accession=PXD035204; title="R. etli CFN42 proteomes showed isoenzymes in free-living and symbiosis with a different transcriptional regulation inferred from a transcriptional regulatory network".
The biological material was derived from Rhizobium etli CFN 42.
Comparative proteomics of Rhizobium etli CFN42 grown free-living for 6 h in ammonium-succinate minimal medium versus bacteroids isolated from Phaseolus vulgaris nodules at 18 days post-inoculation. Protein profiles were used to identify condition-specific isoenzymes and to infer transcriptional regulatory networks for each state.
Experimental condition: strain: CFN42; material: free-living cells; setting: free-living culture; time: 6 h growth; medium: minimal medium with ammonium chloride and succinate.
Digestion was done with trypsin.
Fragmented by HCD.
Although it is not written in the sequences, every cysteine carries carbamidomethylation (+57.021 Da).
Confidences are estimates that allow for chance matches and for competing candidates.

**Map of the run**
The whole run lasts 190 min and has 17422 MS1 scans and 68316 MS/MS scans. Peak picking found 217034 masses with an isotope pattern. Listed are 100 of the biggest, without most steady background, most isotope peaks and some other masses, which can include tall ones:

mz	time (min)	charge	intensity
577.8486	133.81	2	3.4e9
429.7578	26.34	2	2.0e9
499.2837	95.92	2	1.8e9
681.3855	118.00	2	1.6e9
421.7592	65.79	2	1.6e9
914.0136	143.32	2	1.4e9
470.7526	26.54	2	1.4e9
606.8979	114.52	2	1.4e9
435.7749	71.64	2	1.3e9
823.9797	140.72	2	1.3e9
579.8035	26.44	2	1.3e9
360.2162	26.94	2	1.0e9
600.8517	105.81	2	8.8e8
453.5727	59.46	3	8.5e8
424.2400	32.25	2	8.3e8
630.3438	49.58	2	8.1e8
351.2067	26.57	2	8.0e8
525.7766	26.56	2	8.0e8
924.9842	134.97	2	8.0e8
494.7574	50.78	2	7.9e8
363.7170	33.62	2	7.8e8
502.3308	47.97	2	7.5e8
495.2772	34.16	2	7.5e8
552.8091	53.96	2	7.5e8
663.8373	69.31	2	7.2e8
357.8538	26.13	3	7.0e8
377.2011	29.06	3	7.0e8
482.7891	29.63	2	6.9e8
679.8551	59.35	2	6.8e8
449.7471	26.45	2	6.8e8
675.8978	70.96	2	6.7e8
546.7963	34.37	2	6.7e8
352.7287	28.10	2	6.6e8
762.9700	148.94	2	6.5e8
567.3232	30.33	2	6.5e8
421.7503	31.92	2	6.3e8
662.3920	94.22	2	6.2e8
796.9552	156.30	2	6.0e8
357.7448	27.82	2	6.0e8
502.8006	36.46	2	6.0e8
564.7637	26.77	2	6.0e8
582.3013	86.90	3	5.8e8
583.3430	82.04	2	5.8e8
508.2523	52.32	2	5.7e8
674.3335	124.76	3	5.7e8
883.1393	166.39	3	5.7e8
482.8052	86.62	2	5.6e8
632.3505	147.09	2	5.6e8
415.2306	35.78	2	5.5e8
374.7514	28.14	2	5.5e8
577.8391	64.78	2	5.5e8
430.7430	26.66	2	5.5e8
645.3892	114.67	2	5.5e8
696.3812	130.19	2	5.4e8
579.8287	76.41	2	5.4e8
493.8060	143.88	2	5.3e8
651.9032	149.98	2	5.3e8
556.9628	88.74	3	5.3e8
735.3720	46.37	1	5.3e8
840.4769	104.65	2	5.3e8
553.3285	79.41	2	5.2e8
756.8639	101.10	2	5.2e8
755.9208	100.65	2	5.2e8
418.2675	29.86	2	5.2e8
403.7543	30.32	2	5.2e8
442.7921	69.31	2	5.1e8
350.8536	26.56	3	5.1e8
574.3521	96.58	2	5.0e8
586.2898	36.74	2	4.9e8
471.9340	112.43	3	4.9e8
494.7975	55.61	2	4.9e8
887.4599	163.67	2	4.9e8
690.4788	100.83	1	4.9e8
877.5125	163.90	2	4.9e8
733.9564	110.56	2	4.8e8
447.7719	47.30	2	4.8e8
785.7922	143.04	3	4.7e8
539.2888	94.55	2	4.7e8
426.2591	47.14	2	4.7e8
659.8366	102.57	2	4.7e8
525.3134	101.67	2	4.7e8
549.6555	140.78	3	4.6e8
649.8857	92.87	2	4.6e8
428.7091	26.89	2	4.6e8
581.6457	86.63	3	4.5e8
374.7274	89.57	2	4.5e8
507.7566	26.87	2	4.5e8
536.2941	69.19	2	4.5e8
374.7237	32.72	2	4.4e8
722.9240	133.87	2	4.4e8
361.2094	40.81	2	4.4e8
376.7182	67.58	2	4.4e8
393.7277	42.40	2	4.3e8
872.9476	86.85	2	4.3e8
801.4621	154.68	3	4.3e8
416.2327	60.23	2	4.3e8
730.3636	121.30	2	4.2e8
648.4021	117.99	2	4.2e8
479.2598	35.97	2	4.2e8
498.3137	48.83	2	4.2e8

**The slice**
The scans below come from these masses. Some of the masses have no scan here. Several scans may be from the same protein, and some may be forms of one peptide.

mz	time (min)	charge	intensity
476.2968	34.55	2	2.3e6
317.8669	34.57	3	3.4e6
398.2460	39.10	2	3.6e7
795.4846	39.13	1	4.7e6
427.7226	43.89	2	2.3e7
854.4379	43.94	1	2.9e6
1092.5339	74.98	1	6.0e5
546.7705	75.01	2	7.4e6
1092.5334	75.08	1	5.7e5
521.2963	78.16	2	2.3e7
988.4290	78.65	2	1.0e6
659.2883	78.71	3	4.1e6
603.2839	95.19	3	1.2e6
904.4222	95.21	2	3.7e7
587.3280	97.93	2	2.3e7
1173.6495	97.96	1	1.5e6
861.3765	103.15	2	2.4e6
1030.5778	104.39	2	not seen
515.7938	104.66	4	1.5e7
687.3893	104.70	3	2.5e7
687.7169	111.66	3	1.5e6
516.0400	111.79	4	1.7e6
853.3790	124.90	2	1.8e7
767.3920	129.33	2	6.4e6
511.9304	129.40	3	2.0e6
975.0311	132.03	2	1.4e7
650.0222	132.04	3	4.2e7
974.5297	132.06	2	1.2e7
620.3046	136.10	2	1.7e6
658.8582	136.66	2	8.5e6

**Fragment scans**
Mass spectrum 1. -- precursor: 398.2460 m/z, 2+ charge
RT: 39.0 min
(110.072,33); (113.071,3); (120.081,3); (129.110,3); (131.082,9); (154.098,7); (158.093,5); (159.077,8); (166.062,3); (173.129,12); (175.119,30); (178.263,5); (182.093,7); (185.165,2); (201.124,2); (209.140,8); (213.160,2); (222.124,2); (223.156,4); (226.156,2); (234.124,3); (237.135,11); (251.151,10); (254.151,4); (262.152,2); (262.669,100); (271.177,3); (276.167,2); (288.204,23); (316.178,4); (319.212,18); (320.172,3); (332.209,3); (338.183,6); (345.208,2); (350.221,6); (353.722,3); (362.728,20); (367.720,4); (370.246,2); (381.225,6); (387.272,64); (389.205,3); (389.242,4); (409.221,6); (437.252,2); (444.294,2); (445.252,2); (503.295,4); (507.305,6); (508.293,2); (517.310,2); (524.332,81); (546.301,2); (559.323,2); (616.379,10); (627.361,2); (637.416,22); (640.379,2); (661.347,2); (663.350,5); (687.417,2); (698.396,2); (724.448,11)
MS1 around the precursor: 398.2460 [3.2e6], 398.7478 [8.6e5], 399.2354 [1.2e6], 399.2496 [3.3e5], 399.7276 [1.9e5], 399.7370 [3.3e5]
Best hit: ASLHVIR, very high, 99%
Source protein: Isoleucine--tRNA ligase (ileS, Q2KBZ3)
Ion assignments: 110.072 imm(H), 131.082 a2+, 158.093 y1-NH3+, 159.077 b2+, 173.129 internal-SL-CO, 175.119 y1+, 185.165 internal-VI-CO, 201.124 internal-SL, 209.140 internal-HV-CO, 213.160 internal-VI, 223.156 internal-LH-CO, 237.135 internal-HV, 251.151 internal-LH, 254.151 b3-H2O+, 262.669 y4++, 271.177 y2-NH3+, 288.204 y2+, 319.212 y5++, 320.172 internal-SLH-H2O, 338.183 internal-SLH, 350.221 internal-LHV, 353.722 y6-H2O++, 362.728 y6++, 370.246 y3-NH3+, 381.225 a4+, 387.272 y3+, 389.242 p-H2O++, 409.221 b4+, 437.252 internal-SLHV, 507.305 y4-NH3+, 508.293 b5+, 524.332 y4+, 637.416 y5+, 724.448 y6+

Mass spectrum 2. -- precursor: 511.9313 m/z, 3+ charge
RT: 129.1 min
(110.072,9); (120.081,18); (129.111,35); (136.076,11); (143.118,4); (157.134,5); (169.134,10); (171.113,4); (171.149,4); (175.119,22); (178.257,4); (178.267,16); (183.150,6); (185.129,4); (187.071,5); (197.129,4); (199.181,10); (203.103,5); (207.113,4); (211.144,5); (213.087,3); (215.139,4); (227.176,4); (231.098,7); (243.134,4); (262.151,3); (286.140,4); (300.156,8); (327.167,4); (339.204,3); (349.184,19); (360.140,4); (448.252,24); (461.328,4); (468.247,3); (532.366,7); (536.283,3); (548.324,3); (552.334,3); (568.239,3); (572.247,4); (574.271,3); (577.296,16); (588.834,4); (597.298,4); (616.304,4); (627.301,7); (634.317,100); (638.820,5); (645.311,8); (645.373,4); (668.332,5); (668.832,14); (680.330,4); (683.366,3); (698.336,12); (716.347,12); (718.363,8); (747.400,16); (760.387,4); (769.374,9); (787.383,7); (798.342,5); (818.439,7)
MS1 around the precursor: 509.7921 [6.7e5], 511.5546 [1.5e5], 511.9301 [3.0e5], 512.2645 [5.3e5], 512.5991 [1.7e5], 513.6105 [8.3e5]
Best hit: TEETLAAALGEVSSR, very high, 99%
Source protein: Cell division protein ZapA (RHE_CH03493, Q2K4I7)
Ion assignments: 143.118 internal-LG-CO, 157.134 internal-LA-CO, 171.113 internal-LG, 175.119 y1+, 185.129 internal-LA, 187.071 internal-GE, 197.129 internal-TL-H2O, 203.103 a2+, 213.087 b2-H2O+, 215.139 internal-TL, 231.098 b2+, 262.151 y2+, 286.140 internal-GEV, 300.156 internal-LGE, 349.184 y3+, 360.140 b3+, 448.252 y4+, 574.271 b5+, 577.296 y5+, 616.304 y6-H2O+, 627.301 b6-H2O+, 634.317 y6+, 645.311 b6+, 698.336 b7-H2O+, 716.347 b7+, 747.400 y7+, 769.374 b8-H2O+, 787.383 b8+, 818.439 y8+

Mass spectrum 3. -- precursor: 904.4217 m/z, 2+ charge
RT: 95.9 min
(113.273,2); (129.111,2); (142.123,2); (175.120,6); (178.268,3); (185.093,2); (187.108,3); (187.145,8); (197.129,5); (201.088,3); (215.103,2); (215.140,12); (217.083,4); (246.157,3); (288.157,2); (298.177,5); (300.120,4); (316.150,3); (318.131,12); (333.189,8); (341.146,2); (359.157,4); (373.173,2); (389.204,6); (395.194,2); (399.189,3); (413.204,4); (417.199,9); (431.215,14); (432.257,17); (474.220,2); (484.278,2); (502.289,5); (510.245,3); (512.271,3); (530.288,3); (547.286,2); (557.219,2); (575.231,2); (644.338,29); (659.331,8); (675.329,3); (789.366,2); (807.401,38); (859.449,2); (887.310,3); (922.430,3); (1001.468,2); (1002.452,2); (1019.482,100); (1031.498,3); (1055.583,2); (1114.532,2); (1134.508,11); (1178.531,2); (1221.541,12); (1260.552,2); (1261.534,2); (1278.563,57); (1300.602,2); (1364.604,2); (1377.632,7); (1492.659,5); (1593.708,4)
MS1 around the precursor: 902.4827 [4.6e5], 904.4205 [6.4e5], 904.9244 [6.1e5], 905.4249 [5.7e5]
Best hit: ITTDVGSDPDYPDVSAR, very high, 99%
Source protein: Isoleucine--tRNA ligase (ileS, Q2KBZ3)
Ion assignments: 175.120 y1+, 187.108 internal-VS, 187.145 a2+, 197.129 b2-H2O+, 215.103 internal-DV, 215.140 b2+, 217.083 internal-TD, 246.157 y2+, 298.177 b3-H2O+, 300.120 internal-SDP, 316.150 internal-TDV, 318.131 internal-TTD, 333.189 y3+, 359.157 internal-DVGS, 373.173 internal-TDVG, 399.189 internal-PDVS, 413.204 b4-H2O+, 417.199 internal-TTDV, 431.215 b4+, 432.257 y4+, 502.289 a5+, 510.245 y9++, 512.271 b5-H2O+, 530.288 b5+, 547.286 y5+, 644.338 y6+, 789.366 b8+, 807.401 y7+, 922.430 y8+, 1001.468 y9-H2O+, 1002.452 y9-NH3+, 1019.482 y9+, 1134.508 y10+, 1221.541 y11+, 1260.552 y12-H2O+, 1278.563 y12+, 1377.632 y13+, 1492.659 y14+, 1593.708 y15+

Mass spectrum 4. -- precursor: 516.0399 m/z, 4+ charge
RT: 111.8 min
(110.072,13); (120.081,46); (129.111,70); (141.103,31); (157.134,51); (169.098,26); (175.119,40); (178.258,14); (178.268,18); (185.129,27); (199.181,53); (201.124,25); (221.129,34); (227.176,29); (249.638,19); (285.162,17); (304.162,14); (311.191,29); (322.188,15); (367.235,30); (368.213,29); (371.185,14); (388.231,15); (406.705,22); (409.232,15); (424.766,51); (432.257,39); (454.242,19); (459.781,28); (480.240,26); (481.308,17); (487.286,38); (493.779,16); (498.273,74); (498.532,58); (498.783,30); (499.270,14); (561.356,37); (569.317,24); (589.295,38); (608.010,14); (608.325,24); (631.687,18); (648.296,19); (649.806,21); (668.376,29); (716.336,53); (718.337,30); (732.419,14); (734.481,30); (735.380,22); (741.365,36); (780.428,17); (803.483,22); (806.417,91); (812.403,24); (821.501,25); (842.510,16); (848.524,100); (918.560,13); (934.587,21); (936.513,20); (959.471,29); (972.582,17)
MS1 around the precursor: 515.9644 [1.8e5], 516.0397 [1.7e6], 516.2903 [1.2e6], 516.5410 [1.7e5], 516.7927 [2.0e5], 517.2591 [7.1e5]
Best hit: APAVNRPLVAIFAGN(deam)HGVTR, high, 90%
Source protein: Nicotinate-nucleotide--dimethylbenzimidazole phosphoribosyltransferase (cobT, Q2K7G6)
Ion assignments: 110.072 imm(H), 120.081 imm(F), 141.103 a2+, 169.098 b2+, 175.119 y1+, 285.162 y5++, 371.185 y7++, 406.705 y8++, 432.257 y4+, 459.781 b9++, 480.240 y9++, 569.317 y5+, 608.010 y17+++, 631.687 y18+++, 741.365 y7+, 812.403 y8+, 918.560 b9+, 959.471 y9+

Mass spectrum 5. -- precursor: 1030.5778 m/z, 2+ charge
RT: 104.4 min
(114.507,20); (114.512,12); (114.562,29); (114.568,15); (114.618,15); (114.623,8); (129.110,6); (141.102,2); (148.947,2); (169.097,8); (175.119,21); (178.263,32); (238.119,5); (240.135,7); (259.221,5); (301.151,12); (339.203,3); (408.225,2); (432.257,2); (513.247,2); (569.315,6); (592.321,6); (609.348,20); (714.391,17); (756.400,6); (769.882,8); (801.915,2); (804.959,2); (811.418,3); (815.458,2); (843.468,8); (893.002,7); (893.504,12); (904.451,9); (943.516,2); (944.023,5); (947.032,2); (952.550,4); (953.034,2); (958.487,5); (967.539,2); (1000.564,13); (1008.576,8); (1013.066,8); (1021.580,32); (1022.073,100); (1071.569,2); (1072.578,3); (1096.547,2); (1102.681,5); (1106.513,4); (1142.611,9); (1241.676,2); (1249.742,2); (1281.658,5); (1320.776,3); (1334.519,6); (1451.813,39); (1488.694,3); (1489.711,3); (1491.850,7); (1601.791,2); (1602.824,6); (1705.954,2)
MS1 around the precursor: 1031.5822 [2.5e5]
Compared with scan 4, the neutral mass is about 0.99 Da lighter. Shared peaks include that scan's b2+, y1+, y4+ and y5+. Moved by the same mass: that scan's y8+ to 811.418, y9+ to 958.487.
Best hit: APAVNRPLVAIFAGNHGVTR, very high, 99%
Source protein: Nicotinate-nucleotide--dimethylbenzimidazole phosphoribosyltransferase (cobT, Q2K7G6)
Ion assignments: 141.102 a2+, 169.097 b2+, 175.119 y1+, 240.135 b3+, 339.203 b4+, 432.257 y4+, 569.315 y5+, 592.321 b6-NH3+, 609.348 b6+, 811.418 y8+, 843.468 b17++, 893.002 b18++, 893.504 b18++ 13C, 943.516 b19++, 958.487 y9+, 1021.580 p-H2O++, 1022.073 p-NH3++, 1071.569 y10+, 1072.578 y10+ 13C, 1102.681 b11+, 1142.611 y11+, 1241.676 y12+, 1249.742 b12+, 1320.776 b13+, 1451.813 y14+, 1491.850 b15+

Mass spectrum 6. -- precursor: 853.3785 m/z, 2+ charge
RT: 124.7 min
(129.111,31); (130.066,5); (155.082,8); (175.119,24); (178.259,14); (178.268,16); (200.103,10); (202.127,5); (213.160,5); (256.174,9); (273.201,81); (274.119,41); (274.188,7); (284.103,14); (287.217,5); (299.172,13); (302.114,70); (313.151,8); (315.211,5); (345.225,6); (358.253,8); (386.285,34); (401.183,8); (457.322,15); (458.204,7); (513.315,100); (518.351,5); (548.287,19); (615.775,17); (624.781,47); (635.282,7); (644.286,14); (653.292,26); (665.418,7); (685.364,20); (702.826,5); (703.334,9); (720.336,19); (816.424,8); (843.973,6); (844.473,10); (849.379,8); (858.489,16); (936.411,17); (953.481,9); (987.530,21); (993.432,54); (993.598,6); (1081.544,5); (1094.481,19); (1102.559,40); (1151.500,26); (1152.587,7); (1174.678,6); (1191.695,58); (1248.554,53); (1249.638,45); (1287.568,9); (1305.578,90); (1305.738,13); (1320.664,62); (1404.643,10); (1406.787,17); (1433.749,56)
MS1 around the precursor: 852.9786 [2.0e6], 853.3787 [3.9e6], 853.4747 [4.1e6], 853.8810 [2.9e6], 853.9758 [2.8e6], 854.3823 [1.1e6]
Best hit: DWVGPGTGSEGDMLER, very high, 99%
Source protein: Nicotinate-nucleotide--dimethylbenzimidazole phosphoribosyltransferase (cobT, Q2K7G6)
Ion assignments: 155.082 internal-GP, 175.119 y1+, 274.119 a2+, 284.103 b2-H2O+, 302.114 b2+, 313.151 internal-GPGT, 401.183 b3+, 458.204 b4+, 548.287 y4+, 615.775 y12-H2O++, 624.781 y12++, 644.286 y13-H2O++, 653.292 y13++, 702.826 y14++, 720.336 y6+, 849.379 y7+, 936.411 y8+, 993.432 y9+, 1094.481 y10+, 1151.500 y11+, 1248.554 y12+, 1287.568 y13-H2O+, 1305.578 y13+, 1404.643 y14+

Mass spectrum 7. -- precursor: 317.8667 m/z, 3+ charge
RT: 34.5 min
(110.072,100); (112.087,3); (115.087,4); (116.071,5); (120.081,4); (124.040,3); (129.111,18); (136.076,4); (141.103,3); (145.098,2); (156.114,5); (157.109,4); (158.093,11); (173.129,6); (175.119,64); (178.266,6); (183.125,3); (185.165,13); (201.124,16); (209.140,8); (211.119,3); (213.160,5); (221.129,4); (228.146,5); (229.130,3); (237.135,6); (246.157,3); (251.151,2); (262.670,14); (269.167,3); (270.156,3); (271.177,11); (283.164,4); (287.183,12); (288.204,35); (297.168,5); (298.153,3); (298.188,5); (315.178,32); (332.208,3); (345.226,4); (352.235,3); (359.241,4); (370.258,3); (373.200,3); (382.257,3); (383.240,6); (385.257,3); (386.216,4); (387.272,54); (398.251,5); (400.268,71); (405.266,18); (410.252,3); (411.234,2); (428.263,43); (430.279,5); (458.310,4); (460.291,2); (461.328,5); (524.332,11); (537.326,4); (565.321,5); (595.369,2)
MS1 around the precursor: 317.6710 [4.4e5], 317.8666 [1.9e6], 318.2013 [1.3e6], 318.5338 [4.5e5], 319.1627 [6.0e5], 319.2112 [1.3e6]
Compared with scan 1, this peptide measures about 156.10 Da heavier. The peaks in common include that scan's y1+, y2+, y3+, y4+ and y4++. Shifted by that mass: that scan's b2+ to 315.178 (b3+ here), b4+ to 565.321 (b5+ here).
Best hit: RASLHVIR, very high, 99%
Source protein: Isoleucine--tRNA ligase (ileS, Q2KBZ3)
Ion assignments: 110.072 imm(H), 112.087 imm(R-NH3), 157.109 y1-H2O+, 158.093 b3++, 173.129 internal-SL-CO, 175.119 y1+, 185.165 internal-VI-CO, 201.124 internal-SL, 209.140 internal-HV-CO, 211.119 b2-NH3+, 213.160 internal-VI, 228.146 b2+, 237.135 internal-HV, 251.151 internal-LH, 262.670 y4++, 271.177 y2-NH3+, 283.164 b5++, 287.183 a3+, 288.204 y2+, 297.168 b3-H2O+, 298.153 b3-NH3+, 315.178 b3+, 387.272 y3+, 400.268 a4+, 410.252 b4-H2O+, 411.234 b4-NH3+, 428.263 b4+, 524.332 y4+, 537.326 a5+, 565.321 b5+

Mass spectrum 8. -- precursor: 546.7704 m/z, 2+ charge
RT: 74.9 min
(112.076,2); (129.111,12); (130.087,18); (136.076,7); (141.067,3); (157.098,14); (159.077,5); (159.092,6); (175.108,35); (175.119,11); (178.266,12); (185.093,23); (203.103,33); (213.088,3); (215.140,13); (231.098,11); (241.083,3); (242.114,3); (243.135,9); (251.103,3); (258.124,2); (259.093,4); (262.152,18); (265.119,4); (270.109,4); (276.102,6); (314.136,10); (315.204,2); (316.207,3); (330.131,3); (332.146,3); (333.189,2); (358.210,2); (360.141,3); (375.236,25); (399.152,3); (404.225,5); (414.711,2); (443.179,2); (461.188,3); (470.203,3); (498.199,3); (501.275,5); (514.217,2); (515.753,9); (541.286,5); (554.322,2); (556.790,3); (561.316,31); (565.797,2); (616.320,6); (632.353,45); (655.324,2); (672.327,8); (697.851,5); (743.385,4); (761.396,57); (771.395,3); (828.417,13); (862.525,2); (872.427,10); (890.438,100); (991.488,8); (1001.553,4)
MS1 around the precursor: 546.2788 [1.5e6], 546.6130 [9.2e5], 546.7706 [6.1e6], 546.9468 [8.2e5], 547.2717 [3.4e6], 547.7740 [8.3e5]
Best hit: TTEEAWLSR, very high, 99%
Source protein: Isoleucine--tRNA ligase (ileS, Q2KBZ3)
Ion assignments: 159.092 imm(W), 175.108 a2+, 175.119 y1+, 185.093 b2-H2O+, 203.103 b2+, 213.088 internal-TE-H2O, 231.098 internal-TE, 241.083 internal-EE-H2O, 258.124 internal-AW, 259.093 internal-EE, 262.152 y2+, 314.136 b3-H2O+, 330.131 internal-EEA, 332.146 b3+, 358.210 y3-NH3+, 360.141 internal-TEE, 375.236 y3+, 443.179 b4-H2O+, 461.188 b4+, 514.217 b5-H2O+, 561.316 y4+, 632.353 y5+, 743.385 y6-H2O+, 761.396 y6+, 872.427 y7-H2O+, 890.438 y7+, 991.488 y8+

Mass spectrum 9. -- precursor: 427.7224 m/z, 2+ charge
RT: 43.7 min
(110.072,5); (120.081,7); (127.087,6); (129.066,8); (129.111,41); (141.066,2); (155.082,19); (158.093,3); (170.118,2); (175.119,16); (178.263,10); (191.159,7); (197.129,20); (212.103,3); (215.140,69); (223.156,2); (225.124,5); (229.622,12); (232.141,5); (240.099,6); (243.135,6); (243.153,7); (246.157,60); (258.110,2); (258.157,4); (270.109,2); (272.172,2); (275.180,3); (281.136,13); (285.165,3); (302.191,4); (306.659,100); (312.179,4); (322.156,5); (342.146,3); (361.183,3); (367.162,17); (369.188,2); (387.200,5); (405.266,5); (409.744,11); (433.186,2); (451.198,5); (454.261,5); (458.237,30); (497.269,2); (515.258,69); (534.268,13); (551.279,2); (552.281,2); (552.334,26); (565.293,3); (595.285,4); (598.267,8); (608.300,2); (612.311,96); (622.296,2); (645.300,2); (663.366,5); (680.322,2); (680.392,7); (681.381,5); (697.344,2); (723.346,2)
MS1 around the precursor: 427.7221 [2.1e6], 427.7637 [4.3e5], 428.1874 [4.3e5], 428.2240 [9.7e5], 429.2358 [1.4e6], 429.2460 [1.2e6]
Best hit: ELPGPDAR, very high, 99%
Source protein: Nicotinate-nucleotide--dimethylbenzimidazole phosphoribosyltransferase (cobT, Q2K7G6)
Ion assignments: 127.087 internal-PG-CO, 155.082 internal-PG, 158.093 y1-NH3+, 175.119 y1+, 215.140 a2+, 225.124 b2-H2O+, 229.622 y4++, 243.135 b2+, 246.157 y2+, 270.109 internal-GPD, 306.659 y6++, 361.183 y3+, 367.162 internal-PGPD, 458.237 y4+, 515.258 y5+, 595.285 y6-NH3+, 612.311 y6+, 680.322 b7+

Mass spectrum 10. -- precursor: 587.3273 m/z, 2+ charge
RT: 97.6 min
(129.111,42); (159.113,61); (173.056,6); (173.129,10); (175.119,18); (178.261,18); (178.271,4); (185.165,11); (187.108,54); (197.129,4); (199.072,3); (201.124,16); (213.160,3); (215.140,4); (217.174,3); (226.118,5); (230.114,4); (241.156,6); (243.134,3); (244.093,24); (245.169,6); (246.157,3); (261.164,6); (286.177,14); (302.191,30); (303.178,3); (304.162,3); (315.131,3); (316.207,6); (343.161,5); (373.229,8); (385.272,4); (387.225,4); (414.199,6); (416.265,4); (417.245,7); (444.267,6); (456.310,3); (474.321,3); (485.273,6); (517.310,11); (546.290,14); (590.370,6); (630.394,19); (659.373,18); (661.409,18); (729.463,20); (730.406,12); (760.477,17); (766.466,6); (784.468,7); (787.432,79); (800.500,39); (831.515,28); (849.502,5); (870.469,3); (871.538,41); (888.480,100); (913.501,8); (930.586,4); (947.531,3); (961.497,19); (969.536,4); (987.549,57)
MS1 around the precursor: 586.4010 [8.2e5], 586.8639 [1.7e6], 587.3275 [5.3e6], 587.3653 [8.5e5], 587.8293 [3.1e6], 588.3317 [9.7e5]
Best hit: SVVTGALEIER, very high, 99%
Source protein: Isoleucine--tRNA ligase (ileS, Q2KBZ3)
Ion assignments: 159.113 a2+, 173.129 internal-VT-CO, 175.119 y1+, 187.108 b2+, 201.124 internal-VT, 215.140 internal-LE-CO, 230.114 internal-TGA, 243.134 internal-LE, 286.177 b3+, 304.162 y2+, 387.225 b4+, 417.245 y3+, 485.273 y9-H2O++, 546.290 y4+, 659.373 y5+, 730.406 y6+, 787.432 y7+, 870.469 y8-H2O+, 888.480 y8+, 969.536 y9-H2O+, 987.549 y9+

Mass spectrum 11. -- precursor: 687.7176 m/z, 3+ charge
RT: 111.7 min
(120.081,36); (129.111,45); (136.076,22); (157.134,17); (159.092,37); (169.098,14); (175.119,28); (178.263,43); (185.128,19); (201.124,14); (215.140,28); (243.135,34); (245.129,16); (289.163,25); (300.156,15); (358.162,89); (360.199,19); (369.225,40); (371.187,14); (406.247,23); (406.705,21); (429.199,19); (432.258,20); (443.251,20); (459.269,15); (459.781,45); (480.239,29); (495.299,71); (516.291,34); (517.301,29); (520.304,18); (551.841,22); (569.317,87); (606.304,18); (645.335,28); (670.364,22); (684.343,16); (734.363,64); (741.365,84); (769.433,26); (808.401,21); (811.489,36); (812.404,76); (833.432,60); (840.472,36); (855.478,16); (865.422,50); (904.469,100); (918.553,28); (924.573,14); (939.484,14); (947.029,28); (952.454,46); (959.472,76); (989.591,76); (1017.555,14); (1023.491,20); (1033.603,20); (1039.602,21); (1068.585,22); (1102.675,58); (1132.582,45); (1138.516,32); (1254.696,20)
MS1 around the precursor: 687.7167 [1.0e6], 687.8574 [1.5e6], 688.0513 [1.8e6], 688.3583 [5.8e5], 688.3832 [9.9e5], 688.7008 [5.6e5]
Same neutral mass as scan 4, at another charge and at about the same time. Shared peaks include scan 4's y4+, y5+, y7+, y7++, y8+, y8++, y9+ and y9++.
Best hit: APAVNRPLVAIFAGN(deam)HGVTR, very high, 98%
Source protein: Nicotinate-nucleotide--dimethylbenzimidazole phosphoribosyltransferase (cobT, Q2K7G6)
Ion assignments: 120.081 imm(F), 169.098 b2+, 175.119 y1+, 371.187 y7++, 406.705 y8++, 432.258 y4+, 459.781 b9++, 480.239 y9++, 495.299 b10++, 551.841 b11++, 569.317 y5+, 684.343 y6+, 741.365 y7+, 812.404 y8+, 918.553 b9+, 947.029 y18++, 959.472 y9+, 989.591 b10+, 1102.675 b11+

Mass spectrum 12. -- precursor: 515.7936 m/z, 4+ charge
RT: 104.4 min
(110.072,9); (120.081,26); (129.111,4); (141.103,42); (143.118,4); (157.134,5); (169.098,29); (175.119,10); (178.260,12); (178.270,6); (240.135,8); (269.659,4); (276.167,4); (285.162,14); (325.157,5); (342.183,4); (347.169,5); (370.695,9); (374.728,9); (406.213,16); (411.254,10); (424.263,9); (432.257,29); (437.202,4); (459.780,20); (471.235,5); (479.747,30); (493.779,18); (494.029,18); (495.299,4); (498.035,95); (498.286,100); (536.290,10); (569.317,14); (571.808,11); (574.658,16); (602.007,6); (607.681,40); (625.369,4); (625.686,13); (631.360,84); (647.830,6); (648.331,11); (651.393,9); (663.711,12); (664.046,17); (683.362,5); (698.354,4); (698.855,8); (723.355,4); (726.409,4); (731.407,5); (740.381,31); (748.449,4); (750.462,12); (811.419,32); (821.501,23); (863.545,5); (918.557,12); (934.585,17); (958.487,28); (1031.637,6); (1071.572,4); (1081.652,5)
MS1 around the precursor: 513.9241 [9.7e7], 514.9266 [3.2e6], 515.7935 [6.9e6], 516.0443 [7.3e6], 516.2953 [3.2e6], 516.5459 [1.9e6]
Same neutral mass as scan 5, in a different charge state and at about the same time. Shared peaks include that scan's b2+, b3+, y1+, y4+, y5+, y8+, y9+ and y10+.
Best hit: APAVNRPLVAIFAGNHGVTR, very high, 99%
Source protein: Nicotinate-nucleotide--dimethylbenzimidazole phosphoribosyltransferase (cobT, Q2K7G6)
Ion assignments: 110.072 imm(H), 120.081 imm(F), 141.103 a2+, 169.098 b2+, 175.119 y1+, 240.135 b3+, 276.167 y2+, 285.162 y5++, 342.183 y6++, 370.695 y7++, 406.213 y8++, 432.257 y4+, 459.780 b9++, 471.235 y9-NH3++, 479.747 y9++, 495.299 b10++, 498.035 y19++++, 498.286 y19++++ 13C, 536.290 y10++, 569.317 y5+, 571.808 y11++, 574.658 y16+++, 607.681 y17+++, 631.360 y18+++, 663.711 y19+++, 664.046 y19+++ 13C, 683.362 y6+, 723.355 y7-NH3+, 726.409 y14++, 740.381 y7+, 811.419 y8+, 918.557 b9+, 958.487 y9+, 1071.572 y10+

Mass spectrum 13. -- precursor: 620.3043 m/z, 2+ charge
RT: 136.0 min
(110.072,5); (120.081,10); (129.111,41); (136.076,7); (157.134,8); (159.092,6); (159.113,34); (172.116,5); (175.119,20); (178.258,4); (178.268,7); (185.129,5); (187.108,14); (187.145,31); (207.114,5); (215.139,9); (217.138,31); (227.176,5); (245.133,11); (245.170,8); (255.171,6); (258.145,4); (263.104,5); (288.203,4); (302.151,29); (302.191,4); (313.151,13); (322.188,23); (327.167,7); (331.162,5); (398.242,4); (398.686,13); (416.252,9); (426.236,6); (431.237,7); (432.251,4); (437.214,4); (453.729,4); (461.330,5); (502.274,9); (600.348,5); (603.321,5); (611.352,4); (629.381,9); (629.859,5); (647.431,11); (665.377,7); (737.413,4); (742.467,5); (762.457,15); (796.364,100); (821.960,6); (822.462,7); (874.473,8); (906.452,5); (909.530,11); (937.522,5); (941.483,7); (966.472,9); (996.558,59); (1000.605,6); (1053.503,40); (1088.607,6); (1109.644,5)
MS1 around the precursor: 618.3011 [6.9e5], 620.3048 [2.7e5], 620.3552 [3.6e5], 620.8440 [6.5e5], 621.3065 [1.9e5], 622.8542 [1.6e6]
Best hit: SVSGLPFDDFR, very high, 99%
Source protein: Nicotinate-nucleotide--dimethylbenzimidazole phosphoribosyltransferase (cobT, Q2K7G6)
Ion assignments: 120.081 imm(F), 159.113 a2+, 175.119 y1+, 187.108 b2+, 258.145 internal-SGL, 313.151 b4-H2O+, 322.188 y2+, 331.162 b4+, 398.686 y6++, 426.236 b5-H2O+, 437.214 y3+, 796.364 y6+, 966.472 y8+, 1053.503 y9+

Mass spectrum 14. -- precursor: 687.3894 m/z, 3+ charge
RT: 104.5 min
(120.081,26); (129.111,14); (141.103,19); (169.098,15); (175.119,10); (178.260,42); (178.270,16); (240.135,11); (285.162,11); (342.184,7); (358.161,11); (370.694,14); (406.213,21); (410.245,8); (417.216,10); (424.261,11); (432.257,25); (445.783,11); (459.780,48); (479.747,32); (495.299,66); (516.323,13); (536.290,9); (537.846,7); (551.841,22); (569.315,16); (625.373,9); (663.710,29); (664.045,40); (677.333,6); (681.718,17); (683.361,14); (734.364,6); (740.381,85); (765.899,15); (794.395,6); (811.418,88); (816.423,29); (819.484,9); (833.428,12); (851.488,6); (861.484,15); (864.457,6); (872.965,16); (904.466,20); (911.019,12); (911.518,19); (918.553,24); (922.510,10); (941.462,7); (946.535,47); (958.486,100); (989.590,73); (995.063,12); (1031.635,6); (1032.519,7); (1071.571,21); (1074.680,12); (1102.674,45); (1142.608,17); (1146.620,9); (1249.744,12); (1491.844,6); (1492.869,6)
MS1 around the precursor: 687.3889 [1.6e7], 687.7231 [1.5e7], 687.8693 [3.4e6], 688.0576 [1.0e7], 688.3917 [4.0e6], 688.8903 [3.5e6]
The same neutral mass as scan 12, in a different charge state and at about the same time. The peaks in common include that scan's y7++, y8+, y8++, y9+, y9++, y10+, y10++ and y19+++.
Best hit: APAVNRPLVAIFAGNHGVTR, very high, 99%
Source protein: Nicotinate-nucleotide--dimethylbenzimidazole phosphoribosyltransferase (cobT, Q2K7G6)
Ion assignments: 120.081 imm(F), 141.103 a2+, 169.098 b2+, 175.119 y1+, 240.135 b3+, 285.162 y5++, 342.184 y6++, 370.694 y7++, 406.213 y8++, 410.245 b8++, 432.257 y4+, 459.780 b9++, 479.747 y9++, 495.299 b10++, 536.290 y10++, 551.841 b11++, 569.315 y5+, 625.373 b12++, 663.710 y19+++, 664.045 y19+++ 13C, 681.718 p-NH3+++, 683.361 y6+, 740.381 y7+, 794.395 y8-NH3+, 811.418 y8+, 819.484 b8+, 861.484 y16++, 911.019 y17++, 911.518 y17++ 13C, 918.553 b9+, 941.462 y9-NH3+, 946.535 y18++, 958.486 y9+, 989.590 b10+, 995.063 y19++, 1071.571 y10+, 1074.680 a11+, 1102.674 b11+, 1142.608 y11+, 1249.744 b12+, 1491.844 b15+

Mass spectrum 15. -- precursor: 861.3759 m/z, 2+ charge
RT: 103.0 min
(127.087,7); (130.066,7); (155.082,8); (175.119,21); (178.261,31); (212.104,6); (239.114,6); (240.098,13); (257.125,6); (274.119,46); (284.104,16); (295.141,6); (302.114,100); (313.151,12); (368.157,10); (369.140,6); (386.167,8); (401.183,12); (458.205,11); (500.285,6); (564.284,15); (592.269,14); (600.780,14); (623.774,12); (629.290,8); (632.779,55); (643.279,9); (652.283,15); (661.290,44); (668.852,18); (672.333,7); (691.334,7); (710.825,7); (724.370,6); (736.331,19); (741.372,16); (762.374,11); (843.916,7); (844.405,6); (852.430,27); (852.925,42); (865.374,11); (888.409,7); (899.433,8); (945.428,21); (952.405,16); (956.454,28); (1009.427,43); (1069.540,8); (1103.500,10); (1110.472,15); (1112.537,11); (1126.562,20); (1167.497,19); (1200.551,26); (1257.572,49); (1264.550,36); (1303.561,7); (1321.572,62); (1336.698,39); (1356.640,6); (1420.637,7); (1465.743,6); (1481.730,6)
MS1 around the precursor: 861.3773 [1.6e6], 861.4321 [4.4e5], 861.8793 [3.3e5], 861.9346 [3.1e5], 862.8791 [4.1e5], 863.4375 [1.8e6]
Compared with scan 6, this peptide measures about 15.99 Da heavier. The peaks in common include that scan's b2+, b3+, b4+ and y1+. Shifted by that mass: that scan's y4+ to 564.284, y6+ to 736.331, y7+ to 865.374, y8+ to 952.405, y9+ to 1009.427.
Best hit: DWVGPGTGSEGDM(ox)LER, very high, 99%
Source protein: Nicotinate-nucleotide--dimethylbenzimidazole phosphoribosyltransferase (cobT, Q2K7G6)
Ion assignments: 127.087 internal-GP-CO, 155.082 internal-GP, 175.119 y1+, 212.104 internal-GPG, 274.119 a2+, 284.104 b2-H2O+, 302.114 b2+, 313.151 internal-GPGT, 401.183 b3+, 458.205 b4+, 500.285 y4-CH4SO+, 564.284 y4+, 600.780 y12-CH4SO++, 623.774 y12-H2O++, 629.290 y13-CH4SO++, 632.779 y12++, 652.283 y13-H2O++, 661.290 y13++, 672.333 y6-CH4SO+, 710.825 y14++, 736.331 y6+, 865.374 y7+, 888.409 y8-CH4SO+, 945.428 y9-CH4SO+, 952.405 y8+, 1009.427 y9+, 1103.500 y11-CH4SO+, 1110.472 y10+, 1167.497 y11+, 1200.551 y12-CH4SO+, 1257.572 y13-CH4SO+, 1264.550 y12+, 1303.561 y13-H2O+, 1321.572 y13+, 1356.640 y14-CH4SO+, 1420.637 y14+

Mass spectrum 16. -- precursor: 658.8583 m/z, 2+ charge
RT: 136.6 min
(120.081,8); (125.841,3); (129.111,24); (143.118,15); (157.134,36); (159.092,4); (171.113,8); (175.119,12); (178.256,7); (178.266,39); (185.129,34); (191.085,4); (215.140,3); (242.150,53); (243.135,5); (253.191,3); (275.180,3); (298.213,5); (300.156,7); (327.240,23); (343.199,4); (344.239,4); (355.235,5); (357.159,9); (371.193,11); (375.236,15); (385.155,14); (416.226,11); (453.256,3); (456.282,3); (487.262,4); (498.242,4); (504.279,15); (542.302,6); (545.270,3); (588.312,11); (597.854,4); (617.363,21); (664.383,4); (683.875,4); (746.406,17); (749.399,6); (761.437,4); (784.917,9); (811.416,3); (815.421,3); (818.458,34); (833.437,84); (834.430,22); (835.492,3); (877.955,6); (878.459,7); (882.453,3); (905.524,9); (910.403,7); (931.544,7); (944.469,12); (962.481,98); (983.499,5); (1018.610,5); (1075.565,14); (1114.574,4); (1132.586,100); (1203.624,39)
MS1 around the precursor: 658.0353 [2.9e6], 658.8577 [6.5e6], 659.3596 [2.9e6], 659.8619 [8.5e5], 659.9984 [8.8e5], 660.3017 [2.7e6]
Best hit: IAGLESELESLR, very high, 99%
Source protein: Cell division protein ZapA (RHE_CH03493, Q2K4I7)
Ion assignments: 143.118 internal-GL-CO, 157.134 a2+, 171.113 internal-GL, 175.119 y1+, 185.129 b2+, 215.140 internal-LE-CO, 242.150 b3+, 243.135 internal-LE, 300.156 internal-GLE, 327.240 a4+, 355.235 b4+, 371.193 internal-AGLE, 375.236 y3+, 504.279 y4+, 617.363 y5+, 746.406 y6+, 815.421 y7-H2O+, 833.437 y7+, 944.469 y8-H2O+, 962.481 y8+, 1075.565 y9+, 1114.574 y10-H2O+, 1132.586 y10+, 1203.624 y11+

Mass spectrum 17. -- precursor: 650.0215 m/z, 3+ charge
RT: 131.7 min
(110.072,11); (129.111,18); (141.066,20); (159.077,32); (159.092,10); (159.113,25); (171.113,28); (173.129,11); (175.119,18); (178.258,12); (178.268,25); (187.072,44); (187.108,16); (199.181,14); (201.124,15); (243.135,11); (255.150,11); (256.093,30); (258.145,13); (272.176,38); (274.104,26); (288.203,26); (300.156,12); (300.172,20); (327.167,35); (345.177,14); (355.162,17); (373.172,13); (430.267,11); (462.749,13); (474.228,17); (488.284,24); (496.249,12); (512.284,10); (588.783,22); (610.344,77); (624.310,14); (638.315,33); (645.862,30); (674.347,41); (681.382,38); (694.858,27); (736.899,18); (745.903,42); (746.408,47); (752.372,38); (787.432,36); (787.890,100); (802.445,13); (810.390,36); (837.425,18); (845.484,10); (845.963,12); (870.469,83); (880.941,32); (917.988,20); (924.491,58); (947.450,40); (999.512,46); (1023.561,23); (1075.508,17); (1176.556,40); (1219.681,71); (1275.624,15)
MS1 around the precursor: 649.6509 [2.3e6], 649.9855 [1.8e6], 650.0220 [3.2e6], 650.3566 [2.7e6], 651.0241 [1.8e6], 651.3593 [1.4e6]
Best hit: IGSSLEAAPVVHIADAELR, very high, 99%
Source protein: Isoleucine--tRNA ligase (ileS, Q2KBZ3)
Ion assignments: 110.072 imm(H), 171.113 b2+, 175.119 y1+, 258.145 b3+, 288.203 y2+, 300.156 internal-IAD, 327.167 b4-H2O+, 345.177 b4+, 462.749 y8++, 488.284 y4+, 512.284 y9++, 610.344 y11++, 645.862 y12++, 674.347 y6+, 681.382 y13++, 736.899 y14-H2O++, 745.903 y14++, 746.408 y14++ 13C, 787.432 y7+, 802.445 y15++, 845.963 y16++, 917.988 y18++, 924.491 y8+, 1023.561 y9+, 1219.681 y11+
Probable co-eluting peptide: GESVADIVTQHWQTYGR (3+), giving 187.072 b2+, 274.104 b3+, 373.172 b4+, 496.249 y4+, 624.310 y5+, 810.390 y6+, 947.450 y7+, 1075.508 y8+, 1176.556 y9+, 1275.624 y10+

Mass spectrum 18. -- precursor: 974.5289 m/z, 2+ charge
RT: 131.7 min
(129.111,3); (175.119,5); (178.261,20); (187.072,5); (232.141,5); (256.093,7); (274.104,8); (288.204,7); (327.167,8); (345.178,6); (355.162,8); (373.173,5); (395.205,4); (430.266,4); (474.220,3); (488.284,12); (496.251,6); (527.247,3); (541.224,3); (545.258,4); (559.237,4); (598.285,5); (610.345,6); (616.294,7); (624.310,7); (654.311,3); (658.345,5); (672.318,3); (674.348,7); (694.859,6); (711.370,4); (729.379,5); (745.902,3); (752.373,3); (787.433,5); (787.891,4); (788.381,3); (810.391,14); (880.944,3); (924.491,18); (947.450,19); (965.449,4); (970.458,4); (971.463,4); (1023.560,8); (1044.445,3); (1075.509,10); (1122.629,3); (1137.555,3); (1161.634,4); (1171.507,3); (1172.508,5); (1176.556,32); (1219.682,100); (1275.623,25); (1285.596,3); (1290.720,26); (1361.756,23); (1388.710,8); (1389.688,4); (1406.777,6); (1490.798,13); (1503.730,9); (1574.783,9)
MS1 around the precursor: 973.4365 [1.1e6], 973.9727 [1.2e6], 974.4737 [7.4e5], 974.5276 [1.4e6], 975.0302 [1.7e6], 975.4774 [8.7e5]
The same neutral mass as scan 17, at another charge and at about the same time. Recurring here: scan 17's y4+, y6+, y7+, y8+, y9+, y11+, y11++ and y14++.
Best hit: IGSSLEAAPVVHIADAELR, very high, 99%
Source protein: Isoleucine--tRNA ligase (ileS, Q2KBZ3)
Ion assignments: 175.119 y1+, 288.204 y2+, 327.167 b4-H2O+, 345.178 b4+, 488.284 y4+, 610.345 y11++, 658.345 b7+, 674.348 y6+, 711.370 b8-H2O+, 729.379 b8+, 745.902 y14++, 787.433 y7+, 924.491 y8+, 1023.560 y9+, 1122.629 y10+, 1161.634 b12+, 1219.682 y11+, 1290.720 y12+, 1361.756 y13+, 1490.798 y14+
Probable co-eluting peptide: GESVADIVTQHWQTYGR (2+), giving 187.072 b2+, 232.141 y2+, 274.104 b3+, 373.173 b4+, 395.205 y3+, 496.251 y4+, 559.237 b6+, 624.310 y5+, 672.318 b7+, 810.391 y6+, 947.450 y7+, 1075.509 y8+, 1137.555 b11+, 1176.556 y9+, 1275.623 y10+, 1388.710 y11+, 1503.730 y12+, 1574.783 y13+

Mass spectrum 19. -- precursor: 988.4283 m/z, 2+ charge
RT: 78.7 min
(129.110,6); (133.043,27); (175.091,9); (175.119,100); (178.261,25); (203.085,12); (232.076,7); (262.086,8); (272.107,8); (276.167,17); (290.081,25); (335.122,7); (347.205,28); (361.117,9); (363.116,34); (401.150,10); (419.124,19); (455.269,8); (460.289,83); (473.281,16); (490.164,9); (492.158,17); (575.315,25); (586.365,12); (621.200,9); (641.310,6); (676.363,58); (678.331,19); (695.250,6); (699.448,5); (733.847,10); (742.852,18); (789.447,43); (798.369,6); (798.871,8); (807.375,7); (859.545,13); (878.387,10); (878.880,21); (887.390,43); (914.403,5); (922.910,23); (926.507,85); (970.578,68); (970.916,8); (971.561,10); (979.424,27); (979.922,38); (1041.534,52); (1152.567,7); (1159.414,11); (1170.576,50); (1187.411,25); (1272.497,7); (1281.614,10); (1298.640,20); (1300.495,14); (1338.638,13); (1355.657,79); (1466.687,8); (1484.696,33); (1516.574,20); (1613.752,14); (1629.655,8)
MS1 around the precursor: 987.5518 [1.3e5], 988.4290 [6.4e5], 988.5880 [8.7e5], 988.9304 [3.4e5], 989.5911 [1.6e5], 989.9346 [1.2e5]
Best hit: MACEEGQEDHLTDLATR, very high, 99%
Source protein: Cell division protein ZapA (RHE_CH03493, Q2K4I7)
Ion assignments: 133.043 imm(C(cam)), 175.091 a2+, 175.119 y1+, 203.085 b2+, 232.076 internal-AC, 262.086 internal-CE-CO, 276.167 y2+, 290.081 internal-CE, 335.122 a3+, 347.205 y3+, 361.117 internal-ACE, 363.116 b3+, 419.124 internal-CEE, 460.289 y4+, 490.164 internal-ACEE, 492.158 b4+, 575.315 y5+, 621.200 b5+, 641.310 y11-NH3++, 676.363 y6+, 678.331 y12++, 733.847 y13-H2O++, 742.852 y13++, 789.447 y7+, 798.369 y14-H2O++, 798.871 y14-H2O++ 13C, 807.375 y14++, 878.387 y15-H2O++, 878.880 y15-NH3++, 887.390 y15++, 914.403 y16-NH3++, 922.910 y16++, 926.507 y8+, 979.424 p-H2O++, 979.922 p-NH3++, 1041.534 y9+, 1152.567 y10-H2O+, 1159.414 a10+, 1170.576 y10+, 1187.411 b10+, 1272.497 a11+, 1281.614 y11-NH3+, 1298.640 y11+, 1300.495 b11+, 1338.638 y12-NH3+, 1355.657 y12+, 1466.687 y13-H2O+, 1484.696 y13+, 1516.574 b13+, 1613.752 y14+, 1629.655 b14+

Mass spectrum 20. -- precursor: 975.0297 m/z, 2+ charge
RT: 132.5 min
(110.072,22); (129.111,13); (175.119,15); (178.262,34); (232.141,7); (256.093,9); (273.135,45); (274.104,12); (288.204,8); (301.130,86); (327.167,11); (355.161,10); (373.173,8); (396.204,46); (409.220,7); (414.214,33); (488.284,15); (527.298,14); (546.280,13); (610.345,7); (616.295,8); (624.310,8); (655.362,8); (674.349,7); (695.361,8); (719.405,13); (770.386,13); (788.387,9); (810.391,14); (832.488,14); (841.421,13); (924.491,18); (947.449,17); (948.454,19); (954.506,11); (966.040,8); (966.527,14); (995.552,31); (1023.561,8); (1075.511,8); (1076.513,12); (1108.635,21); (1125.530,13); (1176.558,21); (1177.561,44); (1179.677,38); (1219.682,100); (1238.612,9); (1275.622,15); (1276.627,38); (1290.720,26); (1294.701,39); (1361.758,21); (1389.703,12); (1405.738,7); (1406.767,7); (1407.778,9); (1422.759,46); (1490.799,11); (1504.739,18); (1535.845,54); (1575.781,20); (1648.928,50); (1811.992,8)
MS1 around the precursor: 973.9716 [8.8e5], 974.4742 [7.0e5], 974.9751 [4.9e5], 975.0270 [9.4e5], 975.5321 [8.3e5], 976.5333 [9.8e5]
Best hit: IGSSLEAAPVVHIADAELR via the M+1 peak, very high, 99%
Source protein: Isoleucine--tRNA ligase (ileS, Q2KBZ3)
Ion assignments: 110.072 imm(H), 175.119 y1+, 288.204 y2+, 327.167 b4-H2O+, 488.284 y4+, 610.345 y11++, 674.349 y6+, 924.491 y8+, 1023.561 y9+, 1219.682 y11+, 1290.720 y12+, 1361.758 y13+, 1490.799 y14+

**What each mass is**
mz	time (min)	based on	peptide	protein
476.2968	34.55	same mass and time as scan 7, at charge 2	RASLHVIR	ileS
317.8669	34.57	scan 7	RASLHVIR	ileS
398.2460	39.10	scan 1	ASLHVIR	ileS
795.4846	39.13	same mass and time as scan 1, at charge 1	ASLHVIR	ileS
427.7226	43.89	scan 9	ELPGPDAR	cobT
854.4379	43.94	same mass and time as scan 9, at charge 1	ELPGPDAR	cobT
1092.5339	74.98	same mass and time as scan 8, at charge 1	TTEEAWLSR	ileS
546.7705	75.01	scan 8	TTEEAWLSR	ileS
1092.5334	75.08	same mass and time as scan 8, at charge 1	TTEEAWLSR	ileS
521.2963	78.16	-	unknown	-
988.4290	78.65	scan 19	MACEEGQEDHLTDLATR	Cell division protein ZapA (Q2K4I7)
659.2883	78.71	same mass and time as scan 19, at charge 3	MACEEGQEDHLTDLATR	Cell division protein ZapA (Q2K4I7)
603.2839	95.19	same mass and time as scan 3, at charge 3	ITTDVGSDPDYPDVSAR	ileS
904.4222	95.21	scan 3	ITTDVGSDPDYPDVSAR	ileS
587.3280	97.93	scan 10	SVVTGALEIER	ileS
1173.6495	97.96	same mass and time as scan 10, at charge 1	SVVTGALEIER	ileS
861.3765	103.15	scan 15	DWVGPGTGSEGDM(ox)LER	cobT
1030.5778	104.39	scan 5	APAVNRPLVAIFAGNHGVTR	cobT
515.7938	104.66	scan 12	APAVNRPLVAIFAGNHGVTR	cobT
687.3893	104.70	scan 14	APAVNRPLVAIFAGNHGVTR	cobT
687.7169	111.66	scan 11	APAVNRPLVAIFAGN(deam)HGVTR	cobT
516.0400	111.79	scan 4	APAVNRPLVAIFAGN(deam)HGVTR	cobT
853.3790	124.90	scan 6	DWVGPGTGSEGDMLER	cobT
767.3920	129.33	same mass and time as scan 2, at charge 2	TEETLAAALGEVSSR	Cell division protein ZapA (Q2K4I7)
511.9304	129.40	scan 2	TEETLAAALGEVSSR	Cell division protein ZapA (Q2K4I7)
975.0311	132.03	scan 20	IGSSLEAAPVVHIADAELR via the M+1 peak	ileS
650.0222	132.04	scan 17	IGSSLEAAPVVHIADAELR	ileS
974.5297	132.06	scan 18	IGSSLEAAPVVHIADAELR	ileS
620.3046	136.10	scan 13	SVSGLPFDDFR	cobT
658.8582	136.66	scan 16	IAGLESELESLR	Cell division protein ZapA (Q2K4I7)

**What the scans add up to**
- Scans 1, 3, 7, 8, 10, 17, 18 and 20: 6 peptides of Isoleucine--tRNA ligase (ileS, Q2KBZ3). These scans cover residues 784-791, 808-816, 852-862, 867-885 and 940-956 of its 968 residues.
- Scans 2, 16 and 19: 3 peptides of Cell division protein ZapA (RHE_CH03493, Q2K4I7). These scans cover residues 15-31, 70-81 and 94-108 of its 125 residues.
- Scans 4, 5, 6, 9, 11, 12, 13, 14 and 15: 4 peptides of Nicotinate-nucleotide--dimethylbenzimidazole phosphoribosyltransferase (cobT, Q2K7G6). These scans cover residues 2-12, 17-24, 60-79 and 185-200 of its 338 residues.